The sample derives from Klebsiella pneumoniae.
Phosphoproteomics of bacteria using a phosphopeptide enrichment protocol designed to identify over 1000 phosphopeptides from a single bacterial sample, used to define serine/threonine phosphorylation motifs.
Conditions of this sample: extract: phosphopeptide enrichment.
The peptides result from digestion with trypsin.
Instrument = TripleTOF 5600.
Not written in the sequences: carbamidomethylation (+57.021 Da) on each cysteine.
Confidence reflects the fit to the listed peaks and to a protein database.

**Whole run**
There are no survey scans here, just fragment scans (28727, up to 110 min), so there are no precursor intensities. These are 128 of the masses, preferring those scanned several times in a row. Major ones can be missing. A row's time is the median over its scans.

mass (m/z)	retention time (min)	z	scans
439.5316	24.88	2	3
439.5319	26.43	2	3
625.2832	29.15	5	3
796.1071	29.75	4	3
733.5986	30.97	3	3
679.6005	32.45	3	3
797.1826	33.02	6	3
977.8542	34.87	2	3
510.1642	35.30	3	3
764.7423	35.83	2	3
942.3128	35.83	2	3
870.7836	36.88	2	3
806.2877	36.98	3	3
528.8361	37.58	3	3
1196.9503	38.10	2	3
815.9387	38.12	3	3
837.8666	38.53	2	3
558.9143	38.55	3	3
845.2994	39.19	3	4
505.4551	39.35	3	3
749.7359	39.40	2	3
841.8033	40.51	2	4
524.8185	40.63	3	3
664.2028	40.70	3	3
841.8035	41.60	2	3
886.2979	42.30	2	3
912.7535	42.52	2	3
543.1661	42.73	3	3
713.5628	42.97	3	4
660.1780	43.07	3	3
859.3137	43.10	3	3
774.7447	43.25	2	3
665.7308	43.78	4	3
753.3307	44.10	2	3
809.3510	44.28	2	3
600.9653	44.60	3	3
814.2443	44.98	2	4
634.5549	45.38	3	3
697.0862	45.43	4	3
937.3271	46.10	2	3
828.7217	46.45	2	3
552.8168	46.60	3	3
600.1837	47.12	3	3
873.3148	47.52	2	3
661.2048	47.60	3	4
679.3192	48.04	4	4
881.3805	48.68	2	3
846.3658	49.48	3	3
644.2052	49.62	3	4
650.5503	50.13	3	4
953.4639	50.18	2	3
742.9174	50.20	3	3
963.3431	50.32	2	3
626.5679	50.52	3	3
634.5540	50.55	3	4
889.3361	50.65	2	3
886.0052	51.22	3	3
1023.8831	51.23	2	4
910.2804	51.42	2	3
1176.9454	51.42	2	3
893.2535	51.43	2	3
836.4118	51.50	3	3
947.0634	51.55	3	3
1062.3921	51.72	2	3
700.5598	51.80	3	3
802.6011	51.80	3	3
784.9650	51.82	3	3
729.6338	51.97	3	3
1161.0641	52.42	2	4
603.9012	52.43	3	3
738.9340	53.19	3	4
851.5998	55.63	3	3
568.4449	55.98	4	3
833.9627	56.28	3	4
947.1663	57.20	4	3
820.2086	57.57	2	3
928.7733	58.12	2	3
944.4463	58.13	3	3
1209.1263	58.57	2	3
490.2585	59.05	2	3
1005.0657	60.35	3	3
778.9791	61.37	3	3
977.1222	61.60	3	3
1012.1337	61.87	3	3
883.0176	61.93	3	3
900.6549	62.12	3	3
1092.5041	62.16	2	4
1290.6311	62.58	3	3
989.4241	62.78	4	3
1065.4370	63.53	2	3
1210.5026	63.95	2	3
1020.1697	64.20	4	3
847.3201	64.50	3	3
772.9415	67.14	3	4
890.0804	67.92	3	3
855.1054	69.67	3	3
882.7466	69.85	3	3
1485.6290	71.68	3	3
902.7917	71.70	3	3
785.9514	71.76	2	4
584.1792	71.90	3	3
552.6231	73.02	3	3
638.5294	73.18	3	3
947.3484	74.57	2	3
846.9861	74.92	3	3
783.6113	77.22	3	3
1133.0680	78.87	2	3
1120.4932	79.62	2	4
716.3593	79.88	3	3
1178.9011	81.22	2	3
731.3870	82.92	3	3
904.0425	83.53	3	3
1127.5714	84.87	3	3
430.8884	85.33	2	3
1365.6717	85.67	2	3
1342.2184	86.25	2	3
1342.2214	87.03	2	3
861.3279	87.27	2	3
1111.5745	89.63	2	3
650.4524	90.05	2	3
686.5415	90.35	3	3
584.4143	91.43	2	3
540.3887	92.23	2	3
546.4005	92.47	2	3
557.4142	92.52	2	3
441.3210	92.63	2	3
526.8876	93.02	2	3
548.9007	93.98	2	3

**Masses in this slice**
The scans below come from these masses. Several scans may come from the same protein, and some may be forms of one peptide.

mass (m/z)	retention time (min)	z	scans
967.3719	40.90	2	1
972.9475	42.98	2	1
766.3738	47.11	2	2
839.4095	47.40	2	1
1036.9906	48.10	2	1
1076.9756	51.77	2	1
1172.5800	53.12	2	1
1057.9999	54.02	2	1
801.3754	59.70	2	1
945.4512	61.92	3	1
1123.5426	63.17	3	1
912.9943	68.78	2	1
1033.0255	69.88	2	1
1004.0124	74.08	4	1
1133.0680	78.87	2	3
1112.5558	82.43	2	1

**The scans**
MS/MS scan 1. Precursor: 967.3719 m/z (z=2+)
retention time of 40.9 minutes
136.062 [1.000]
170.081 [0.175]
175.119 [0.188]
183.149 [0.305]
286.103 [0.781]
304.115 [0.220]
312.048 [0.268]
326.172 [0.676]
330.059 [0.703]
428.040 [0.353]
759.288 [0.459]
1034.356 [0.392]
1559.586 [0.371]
Leading candidate: SDTAPLDAECDCYTCR
Match probability: 0.90
Also possible: n/a
Source protein: Queuine tRNA-ribosyltransferase (tgt, A6T5D8)
Peak identities: 175.119 y(1), 286.103 b(3)-H2O, 304.115 b(3), 326.172 internal-PLD, 759.288 y(5), 1034.356 y(7), 1559.586 y(12)

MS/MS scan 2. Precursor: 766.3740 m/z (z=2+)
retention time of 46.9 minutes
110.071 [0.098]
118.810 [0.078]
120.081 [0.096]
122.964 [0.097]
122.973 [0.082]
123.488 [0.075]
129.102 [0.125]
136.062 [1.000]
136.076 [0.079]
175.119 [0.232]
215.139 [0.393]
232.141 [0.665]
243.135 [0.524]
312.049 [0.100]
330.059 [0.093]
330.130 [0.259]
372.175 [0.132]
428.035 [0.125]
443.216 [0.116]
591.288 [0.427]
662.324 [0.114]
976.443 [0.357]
Leading candidate: IEEALGEQAPFN[Deamidated]GR
Match probability: 0.99
Also possible: n/a
Source protein: Enolase (eno, A6TD53)
Peak identities: 120.081 F immonium, 175.119 y(1), 215.139 a(2), 232.141 y(2), 243.135 b(2), 330.130 internal-EEA, 372.175 b(3), 443.216 b(4), 591.288 y(5), 662.324 y(6), 976.443 y(9)

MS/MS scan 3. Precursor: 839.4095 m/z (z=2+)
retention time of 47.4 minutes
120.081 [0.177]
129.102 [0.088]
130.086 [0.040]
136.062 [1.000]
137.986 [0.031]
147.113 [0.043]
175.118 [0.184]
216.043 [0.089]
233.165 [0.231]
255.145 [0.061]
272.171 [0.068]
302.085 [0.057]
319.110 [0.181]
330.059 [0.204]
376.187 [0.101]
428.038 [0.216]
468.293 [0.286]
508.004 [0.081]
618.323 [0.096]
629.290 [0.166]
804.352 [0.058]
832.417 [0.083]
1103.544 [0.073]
Leading candidate: FIDAQGDVVDSEINR
Match probability: 0.90
Also possible: n/a
Source protein: DeoR family transcriptional regulator (KPZU09_69130, A0A919M302)
Peak identities: 120.081 F immonium, 175.118 y(1), 233.165 a(2), 376.187 b(3), 618.323 y(5), 832.417 y(7), 1103.544 y(10)

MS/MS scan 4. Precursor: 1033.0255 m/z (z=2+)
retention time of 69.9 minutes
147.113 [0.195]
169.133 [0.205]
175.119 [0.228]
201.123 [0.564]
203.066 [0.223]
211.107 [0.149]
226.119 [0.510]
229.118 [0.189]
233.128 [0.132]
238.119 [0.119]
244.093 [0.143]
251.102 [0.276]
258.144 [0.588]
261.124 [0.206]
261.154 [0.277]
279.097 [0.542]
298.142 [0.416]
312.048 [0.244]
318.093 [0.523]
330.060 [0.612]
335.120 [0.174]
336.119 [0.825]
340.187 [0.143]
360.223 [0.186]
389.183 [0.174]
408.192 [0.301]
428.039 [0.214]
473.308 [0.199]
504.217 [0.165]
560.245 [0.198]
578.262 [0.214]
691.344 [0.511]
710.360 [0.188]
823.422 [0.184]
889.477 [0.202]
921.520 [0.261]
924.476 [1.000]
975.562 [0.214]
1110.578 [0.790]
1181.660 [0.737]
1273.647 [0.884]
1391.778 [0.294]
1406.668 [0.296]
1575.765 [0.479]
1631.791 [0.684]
Leading candidate: EVSDDQPLPYFSTILVNK
Match probability: 0.90
Also possible: n/a
Source protein: Cobalt-factor II C(20)-methyltransferase (ETE64_00800, A0A483LZ64)
Peak identities: 147.113 y(1), 201.123 a(2), 211.107 b(2)-H2O, 229.118 b(2), 261.154 y(2), 298.142 b(3)-H2O, 318.093 internal-SDD, 360.223 y(3), 408.192 internal-PYF, 473.308 y(4), 1181.660 y(10), 1391.778 y(12)
Apparently also in the isolation window: DYGVGSDVYSVTSFTELAR/2 at m/z 1033.49, with 175.119 y(1), 279.097 b(2), 336.119 b(3), 924.476 y(8), 1110.578 y(10), 1273.647 y(11), 1631.791 y(15)

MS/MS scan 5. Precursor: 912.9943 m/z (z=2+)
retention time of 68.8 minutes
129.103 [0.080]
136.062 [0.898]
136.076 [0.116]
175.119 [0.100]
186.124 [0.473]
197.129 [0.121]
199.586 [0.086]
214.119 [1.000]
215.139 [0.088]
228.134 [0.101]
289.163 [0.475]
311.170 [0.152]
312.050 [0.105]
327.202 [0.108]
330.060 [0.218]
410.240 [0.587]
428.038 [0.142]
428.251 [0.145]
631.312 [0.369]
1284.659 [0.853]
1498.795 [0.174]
Leading candidate: NVITIPLSALGDAVGDNR
Match probability: 0.90
Also possible: n/a
Source protein: Accessory protein to ABC-type macrolide transport protein MacB (macA, A6T6X6)
Peak identities: 175.119 y(1), 186.124 a(2), 197.129 internal-IT-H2O, 214.119 b(2), 215.139 internal-IT, 228.134 internal-AVG, 289.163 y(2), 327.202 b(3), 410.240 b(4)-H2O, 428.251 b(4), 631.312 y(6), 1284.659 y(13), 1498.795 y(15)

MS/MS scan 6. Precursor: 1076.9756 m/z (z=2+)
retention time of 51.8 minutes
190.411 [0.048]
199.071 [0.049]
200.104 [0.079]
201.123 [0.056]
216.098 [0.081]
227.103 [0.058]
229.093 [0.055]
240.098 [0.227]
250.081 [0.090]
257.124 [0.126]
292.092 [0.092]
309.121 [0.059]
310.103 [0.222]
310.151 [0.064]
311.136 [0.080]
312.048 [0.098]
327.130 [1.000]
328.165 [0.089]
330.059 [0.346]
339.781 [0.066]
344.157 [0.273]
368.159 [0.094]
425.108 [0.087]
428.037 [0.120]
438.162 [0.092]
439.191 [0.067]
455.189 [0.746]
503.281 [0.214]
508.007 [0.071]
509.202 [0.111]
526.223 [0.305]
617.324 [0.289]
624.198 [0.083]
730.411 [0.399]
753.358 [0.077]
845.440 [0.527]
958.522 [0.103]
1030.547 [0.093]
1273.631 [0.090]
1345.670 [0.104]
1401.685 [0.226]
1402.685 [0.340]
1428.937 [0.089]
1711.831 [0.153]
Leading candidate: S[Phospho]EQQAQGADEAIDLNNELK
Match probability: 0.99
Also possible: n/a
Source protein: Lysine--tRNA ligase (lysU, A0A377XNX4)
Peak identities: 199.071 b(2)-H3PO4, 200.104 internal-QA, 229.093 internal-NN, 257.124 internal-QQ, 327.130 b(3)-H3PO4, 328.165 internal-QQA, 425.108 b(3), 455.189 b(4)-H3PO4, 503.281 y(4), 526.223 b(5)-H3PO4, 617.324 y(5), 624.198 b(5), 730.411 y(6), 845.440 y(7), 958.522 y(8), 1273.631 y(11), 1401.685 y(13), 1402.685 y(13) 13C, 1711.831 y(16)-NH3

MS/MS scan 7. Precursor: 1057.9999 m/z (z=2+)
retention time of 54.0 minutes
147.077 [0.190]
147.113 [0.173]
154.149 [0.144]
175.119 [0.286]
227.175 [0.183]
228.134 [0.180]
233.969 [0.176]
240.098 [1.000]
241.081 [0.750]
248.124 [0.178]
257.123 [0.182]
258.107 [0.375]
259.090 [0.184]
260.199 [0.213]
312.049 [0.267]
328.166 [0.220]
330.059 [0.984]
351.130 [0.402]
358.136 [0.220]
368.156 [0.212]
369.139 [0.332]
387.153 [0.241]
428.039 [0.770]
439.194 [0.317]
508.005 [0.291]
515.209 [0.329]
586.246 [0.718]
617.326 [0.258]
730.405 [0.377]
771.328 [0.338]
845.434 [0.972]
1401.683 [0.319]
Relative to scan 6, this peptide measures about 37.95 Da lighter. The peaks in common include scan 6's y(5), y(6), y(7) and y(13). Shifted by that mass: that scan's b(3) to 387.153, b(5) to 586.246.
Leading candidate: [Acetyl]-SEQQAQGADEAIDLNNELK
Match probability: 0.99
Also possible: n/a
Source protein: Lysine--tRNA ligase (lysU, A0A377XNX4)
Peak identities: 147.113 y(1), 228.134 internal-LN, 240.098 internal-EQ-H2O, 241.081 b(2)-H2O, 257.123 internal-QQ, 258.107 internal-EQ, 259.090 b(2), 260.199 y(2), 358.136 internal-NNE, 369.139 b(3)-H2O, 387.153 b(3), 515.209 b(4), 586.246 b(5), 617.326 y(5), 730.405 y(6), 771.328 b(7), 845.434 y(7), 1401.683 y(13)

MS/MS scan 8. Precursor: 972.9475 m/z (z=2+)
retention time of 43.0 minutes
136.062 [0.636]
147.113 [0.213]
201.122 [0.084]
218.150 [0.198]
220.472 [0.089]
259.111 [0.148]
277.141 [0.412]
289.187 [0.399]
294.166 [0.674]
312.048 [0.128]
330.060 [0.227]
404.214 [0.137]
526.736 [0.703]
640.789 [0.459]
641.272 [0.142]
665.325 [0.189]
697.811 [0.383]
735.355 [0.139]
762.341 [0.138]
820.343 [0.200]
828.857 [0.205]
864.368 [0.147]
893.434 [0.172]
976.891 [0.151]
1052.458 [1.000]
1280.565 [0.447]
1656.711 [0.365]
Leading candidate: HRPETNMADLDNFDAAK
Match probability: 0.99
Also possible: n/a
Source protein: Lysine--tRNA ligase (lysU, A0A377XNX4)
Peak identities: 147.113 y(1), 201.122 y(2)-NH3, 218.150 y(2), 277.141 b(2)-NH3, 289.187 y(3), 294.166 b(2), 404.214 y(4), 526.736 b(9)++, 640.789 b(11)++, 665.325 y(6), 697.811 b(12)++, 735.355 b(6), 762.341 y(7)-H2O, 820.343 b(14)-NH3++, 828.857 b(14)++, 864.368 b(15)++, 893.434 y(8), 1052.458 b(9), 1280.565 b(11), 1656.711 b(14)

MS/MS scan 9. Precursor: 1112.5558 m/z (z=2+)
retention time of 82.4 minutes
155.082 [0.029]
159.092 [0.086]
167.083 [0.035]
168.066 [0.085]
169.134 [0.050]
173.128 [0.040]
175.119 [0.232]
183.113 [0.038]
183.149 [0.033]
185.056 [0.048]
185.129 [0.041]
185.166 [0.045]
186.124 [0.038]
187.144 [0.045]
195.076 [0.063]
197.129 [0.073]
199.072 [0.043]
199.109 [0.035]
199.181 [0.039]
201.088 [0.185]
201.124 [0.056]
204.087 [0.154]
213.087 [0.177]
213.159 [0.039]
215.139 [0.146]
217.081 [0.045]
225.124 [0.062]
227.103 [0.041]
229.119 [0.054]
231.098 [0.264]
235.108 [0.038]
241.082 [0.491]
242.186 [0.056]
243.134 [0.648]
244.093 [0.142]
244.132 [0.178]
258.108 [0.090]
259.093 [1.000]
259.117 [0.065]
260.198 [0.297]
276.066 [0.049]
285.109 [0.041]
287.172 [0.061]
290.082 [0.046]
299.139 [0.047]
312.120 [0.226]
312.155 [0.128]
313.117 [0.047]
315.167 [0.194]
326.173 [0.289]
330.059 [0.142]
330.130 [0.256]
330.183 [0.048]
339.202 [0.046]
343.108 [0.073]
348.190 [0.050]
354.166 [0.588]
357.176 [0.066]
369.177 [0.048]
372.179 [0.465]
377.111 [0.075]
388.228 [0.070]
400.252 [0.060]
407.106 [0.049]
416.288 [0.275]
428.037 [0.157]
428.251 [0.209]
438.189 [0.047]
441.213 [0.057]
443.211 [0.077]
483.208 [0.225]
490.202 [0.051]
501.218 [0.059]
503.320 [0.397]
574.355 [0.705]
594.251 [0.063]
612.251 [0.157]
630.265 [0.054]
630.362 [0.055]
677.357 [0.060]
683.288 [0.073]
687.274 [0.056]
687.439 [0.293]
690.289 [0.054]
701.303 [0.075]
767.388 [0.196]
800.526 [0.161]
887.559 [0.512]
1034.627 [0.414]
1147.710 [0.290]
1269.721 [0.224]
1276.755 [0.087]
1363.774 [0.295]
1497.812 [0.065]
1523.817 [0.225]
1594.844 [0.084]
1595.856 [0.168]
Leading candidate: EELEEACSELFSLIASGVIK
Match probability: 0.99
Also possible: n/a
Source protein: NADPH:quinone reductase (FXN67_20930, A0A485WNV2)
Peak identities: 173.128 internal-SL-CO, 183.113 internal-SL-H2O, 185.129 internal-IA, 185.166 internal-VI-CO, 199.072 internal-SE-H2O, 201.088 internal-EA, 201.124 internal-SL, 213.159 internal-VI, 215.139 internal-EL-CO, 217.081 internal-SE, 225.124 internal-EL-H2O, 231.098 a(2), 235.108 internal-FS, 241.082 b(2)-H2O, 242.186 y(2)-H2O, 243.134 internal-EL, 259.093 b(2), 260.198 y(2), 312.120 internal-EEA-H2O, 315.167 internal-ASGV, 330.130 internal-EEA, 330.183 internal-LFS-H2O, 348.190 internal-LFS, 354.166 b(3)-H2O, 372.179 b(3), 377.111 internal-CSE, 416.288 y(4), 483.208 b(4)-H2O, 501.218 b(4), 503.320 y(5), 574.355 y(6), 612.251 b(5)-H2O, 630.265 b(5), 630.362 y(12)-NH3++, 683.288 b(6)-H2O, 687.439 y(7), 701.303 b(6), 800.526 y(8), 887.559 y(9), 1034.627 y(10), 1147.710 y(11), 1276.755 y(12), 1363.774 y(13), 1523.817 y(14), 1594.844 y(15)

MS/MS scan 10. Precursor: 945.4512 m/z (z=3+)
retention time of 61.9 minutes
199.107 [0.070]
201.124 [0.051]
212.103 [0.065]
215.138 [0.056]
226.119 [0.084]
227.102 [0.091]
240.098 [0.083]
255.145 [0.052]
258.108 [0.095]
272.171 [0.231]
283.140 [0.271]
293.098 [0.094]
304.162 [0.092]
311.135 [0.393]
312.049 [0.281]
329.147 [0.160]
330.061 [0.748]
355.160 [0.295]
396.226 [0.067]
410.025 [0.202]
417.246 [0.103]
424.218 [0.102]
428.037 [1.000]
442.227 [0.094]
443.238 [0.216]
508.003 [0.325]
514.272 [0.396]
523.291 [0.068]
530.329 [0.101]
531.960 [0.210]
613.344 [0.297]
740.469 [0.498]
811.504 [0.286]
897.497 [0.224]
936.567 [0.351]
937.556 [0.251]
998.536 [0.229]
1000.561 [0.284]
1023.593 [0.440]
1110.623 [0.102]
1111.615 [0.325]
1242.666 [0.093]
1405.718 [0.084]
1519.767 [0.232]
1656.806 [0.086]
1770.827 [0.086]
Leading candidate: EAGAIVCDFTGGHNYMLTGNIVAGNPR
Match probability: 0.99
Also possible: n/a
Source protein: Inositol-1-monophosphatase (suhB, A0A939SU96)
Peak identities: 240.098 b(3)-H2O, 255.145 y(2)-NH3, 258.108 b(3), 272.171 y(2), 311.135 b(4)-H2O, 329.147 b(4), 424.218 b(5)-H2O, 442.227 b(5), 443.238 y(4), 514.272 y(5), 523.291 b(6)-H2O, 613.344 y(6), 897.497 y(9), 998.536 y(10), 1111.615 y(11), 1242.666 y(12), 1405.718 y(13), 1519.767 y(14), 1656.806 y(15)

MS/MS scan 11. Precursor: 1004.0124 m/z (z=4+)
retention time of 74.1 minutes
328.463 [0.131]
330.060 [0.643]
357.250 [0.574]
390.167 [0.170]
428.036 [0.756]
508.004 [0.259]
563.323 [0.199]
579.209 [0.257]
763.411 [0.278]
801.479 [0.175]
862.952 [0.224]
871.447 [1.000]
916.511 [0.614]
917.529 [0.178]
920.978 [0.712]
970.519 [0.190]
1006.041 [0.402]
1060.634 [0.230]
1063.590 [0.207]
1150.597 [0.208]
Leading candidate: no reliable match

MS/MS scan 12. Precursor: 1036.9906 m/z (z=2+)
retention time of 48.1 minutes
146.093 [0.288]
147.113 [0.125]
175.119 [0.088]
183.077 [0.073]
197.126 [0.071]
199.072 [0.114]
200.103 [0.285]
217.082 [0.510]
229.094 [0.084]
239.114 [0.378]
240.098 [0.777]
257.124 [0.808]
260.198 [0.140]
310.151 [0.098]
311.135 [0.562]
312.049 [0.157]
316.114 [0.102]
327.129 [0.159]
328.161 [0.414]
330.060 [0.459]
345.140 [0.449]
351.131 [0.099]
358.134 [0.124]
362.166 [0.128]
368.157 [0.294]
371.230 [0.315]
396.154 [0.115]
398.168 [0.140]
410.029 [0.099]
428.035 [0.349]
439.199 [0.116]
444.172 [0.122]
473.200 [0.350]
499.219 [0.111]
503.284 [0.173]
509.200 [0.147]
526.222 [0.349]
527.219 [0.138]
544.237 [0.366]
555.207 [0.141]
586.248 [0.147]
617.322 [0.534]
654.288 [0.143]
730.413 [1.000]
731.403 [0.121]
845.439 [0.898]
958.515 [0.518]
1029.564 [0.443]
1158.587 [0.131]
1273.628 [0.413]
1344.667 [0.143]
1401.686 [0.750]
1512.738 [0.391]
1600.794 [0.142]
Against scan 7, this peptide measures about 42.02 Da lighter. Shared peaks include scan 7's y(1), y(2), y(5), y(6), y(7) and y(13). Shifted by that mass: that scan's b(3) to 345.140, b(4) to 473.200, b(5) to 544.237.
Leading candidate: SEQQAQGADEAIDLNNELK
Match probability: 0.99
Also possible: n/a
Source protein: Lysine--tRNA ligase (lysU, A0A377XNX4)
Peak identities: 147.113 y(1), 199.072 b(2)-H2O, 200.103 internal-QA, 217.082 b(2), 229.094 internal-NN, 257.124 internal-QQ, 260.198 y(2), 316.114 internal-ADE, 327.129 b(3)-H2O, 328.161 internal-QQA, 345.140 b(3), 358.134 internal-NNE, 371.230 y(3)-H2O, 473.200 b(4), 503.284 y(4), 526.222 b(5)-H2O, 527.219 b(5)-NH3, 544.237 b(5), 617.322 y(5), 654.288 b(6)-H2O, 730.413 y(6), 845.439 y(7), 958.515 y(8), 1029.564 y(9), 1158.587 y(10), 1273.628 y(11), 1344.667 y(12), 1401.686 y(13), 1512.738 y(14)-NH3, 1600.794 y(15)

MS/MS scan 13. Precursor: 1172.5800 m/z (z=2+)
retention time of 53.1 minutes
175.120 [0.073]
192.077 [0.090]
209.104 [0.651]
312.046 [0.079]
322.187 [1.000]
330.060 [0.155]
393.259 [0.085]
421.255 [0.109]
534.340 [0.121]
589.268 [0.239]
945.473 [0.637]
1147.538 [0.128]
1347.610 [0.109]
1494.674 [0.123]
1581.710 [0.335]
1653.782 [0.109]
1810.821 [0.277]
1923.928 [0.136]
Leading candidate: AHLVLSAASFAESDGTVVNNEGR
Match probability: 0.99
Also possible: n/a
Source protein: NADH-quinone oxidoreductase (nuoG, A0A9Q8C420)
Peak identities: 175.120 y(1), 209.104 b(2), 322.187 b(3), 393.259 a(4), 421.255 b(4), 534.340 b(5), 589.268 y(5), 945.473 y(9), 1147.538 y(11), 1347.610 y(13), 1494.674 y(14), 1581.710 y(15), 1810.821 y(18), 1923.928 y(19)

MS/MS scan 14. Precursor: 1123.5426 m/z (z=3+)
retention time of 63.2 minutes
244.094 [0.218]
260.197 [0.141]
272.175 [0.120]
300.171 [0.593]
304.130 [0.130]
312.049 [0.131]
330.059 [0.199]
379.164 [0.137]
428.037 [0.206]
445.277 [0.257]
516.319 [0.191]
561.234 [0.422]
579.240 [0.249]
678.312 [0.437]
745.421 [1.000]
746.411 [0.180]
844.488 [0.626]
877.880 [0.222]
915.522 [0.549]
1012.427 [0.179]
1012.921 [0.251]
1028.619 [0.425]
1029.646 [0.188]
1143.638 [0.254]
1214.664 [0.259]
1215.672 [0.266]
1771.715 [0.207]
Leading candidate: DAGYTAVIS[Phospho]HRSGETEDATIADLAVGTAAGQIK
Match probability: 0.35
Also possible: DAGYTAVISHRS[Phospho]GETEDATIADLAVGTAAGQIK (confidence 0.30); DAGYTAVISHRSGET[Phospho]EDATIADLAVGTAAGQIK (confidence 0.15); DAGYTAVISHRSGETEDAT[Phospho]IADLAVGTAAGQIK (confidence 0.10)
These differ only in where the modification sits.
Source protein: Enolase (eno, A6TD53)
Peak identities (top candidate): 244.094 b(3), 260.197 y(2), 445.277 y(4), 516.319 y(5), 561.234 b(6)-H2O, 579.240 b(6), 678.312 b(7), 745.421 y(8), 844.488 y(9), 877.880 b(16)++, 915.522 y(10), 1012.427 b(19)-H2O++, 1012.921 b(19)-NH3++, 1028.619 y(11), 1143.638 y(12), 1214.664 y(13), 1215.672 y(13) 13C

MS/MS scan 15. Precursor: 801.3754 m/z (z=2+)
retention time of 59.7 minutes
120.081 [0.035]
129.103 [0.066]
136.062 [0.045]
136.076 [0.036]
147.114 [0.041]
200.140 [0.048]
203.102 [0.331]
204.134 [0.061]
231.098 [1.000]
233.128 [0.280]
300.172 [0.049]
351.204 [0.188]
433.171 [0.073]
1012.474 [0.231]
Leading candidate: TEVPYGDQVFDFGK
Match probability: 0.90
Also possible: n/a
Source protein: Lysine--tRNA ligase (lysU, A0A377XNX4)
Peak identities: 120.081 F immonium, 129.103 y(1)-H2O, 136.076 Y immonium, 147.114 y(1), 203.102 a(2), 204.134 y(2), 231.098 b(2), 351.204 y(3), 433.171 internal-PYGD, 1012.474 y(9)

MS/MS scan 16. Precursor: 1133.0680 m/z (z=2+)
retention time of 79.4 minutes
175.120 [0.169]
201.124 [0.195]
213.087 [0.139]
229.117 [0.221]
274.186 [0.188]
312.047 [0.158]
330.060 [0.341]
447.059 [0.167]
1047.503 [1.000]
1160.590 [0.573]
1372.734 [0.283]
Leading candidate: DIESYDAVLVLGEDITQTGAR
Match probability: 0.90
Also possible: n/a
Source protein: NADH-quinone oxidoreductase (nuoG, A0A9Q8C420)
Peak identities: 175.120 y(1), 201.124 a(2), 229.117 b(2), 1047.503 y(10), 1160.590 y(11), 1372.734 y(13)

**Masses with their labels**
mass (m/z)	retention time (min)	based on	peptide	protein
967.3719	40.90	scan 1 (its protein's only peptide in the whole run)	SDTAPLDAECDCYTCR	tgt (rests on one peptide)
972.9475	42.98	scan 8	HRPETNMADLDNFDAAK	lysU
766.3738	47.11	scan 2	IEEALGEQAPFN[Deamidated]GR	eno
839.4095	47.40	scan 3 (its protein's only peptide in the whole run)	FIDAQGDVVDSEINR	DeoR family transcriptional regulator (A0A919M302) (rests on one peptide)
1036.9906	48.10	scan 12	SEQQAQGADEAIDLNNELK	lysU
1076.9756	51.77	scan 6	S[Phospho]EQQAQGADEAIDLNNELK	lysU
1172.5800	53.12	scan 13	AHLVLSAASFAESDGTVVNNEGR	nuoG
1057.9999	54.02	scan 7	[Acetyl]-SEQQAQGADEAIDLNNELK	lysU
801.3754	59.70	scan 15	TEVPYGDQVFDFGK	lysU
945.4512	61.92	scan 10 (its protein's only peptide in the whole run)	EAGAIVCDFTGGHNYMLTGNIVAGNPR	suhB (rests on one peptide)
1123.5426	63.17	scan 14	DAGYTAVIS[Phospho]HRSGETEDATIADLAVGTAAGQIK (site uncertain)	eno
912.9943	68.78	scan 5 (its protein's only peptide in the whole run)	NVITIPLSALGDAVGDNR	macA (rests on one peptide)
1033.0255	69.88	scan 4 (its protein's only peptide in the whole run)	EVSDDQPLPYFSTILVNK	Cobalt-factor II C(20)-methyltransferase (A0A483LZ64) (rests on one peptide)
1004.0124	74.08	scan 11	not assigned	-
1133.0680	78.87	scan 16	DIESYDAVLVLGEDITQTGAR	nuoG
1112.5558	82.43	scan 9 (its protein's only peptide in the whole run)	EELEEACSELFSLIASGVIK	NADPH:quinone reductase (A0A485WNV2) (rests on one peptide)

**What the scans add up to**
- Scans 2 and 14: 2 peptides of Enolase (eno, A6TD53). These scans cover residues 361-393 and 412-425 of its 432 residues.
- Scans 6, 7, 8, 12 and 15: 3 peptides of Lysine--tRNA ligase (lysU, A0A377XNX4). These scans cover residues 2-20, 309-322 and 336-352 of its 505 residues.
- Scans 13 and 16: 2 peptides of NADH-quinone oxidoreductase (nuoG, A0A9Q8C420). These scans cover residues 368-388 and 604-626 of its 908 residues.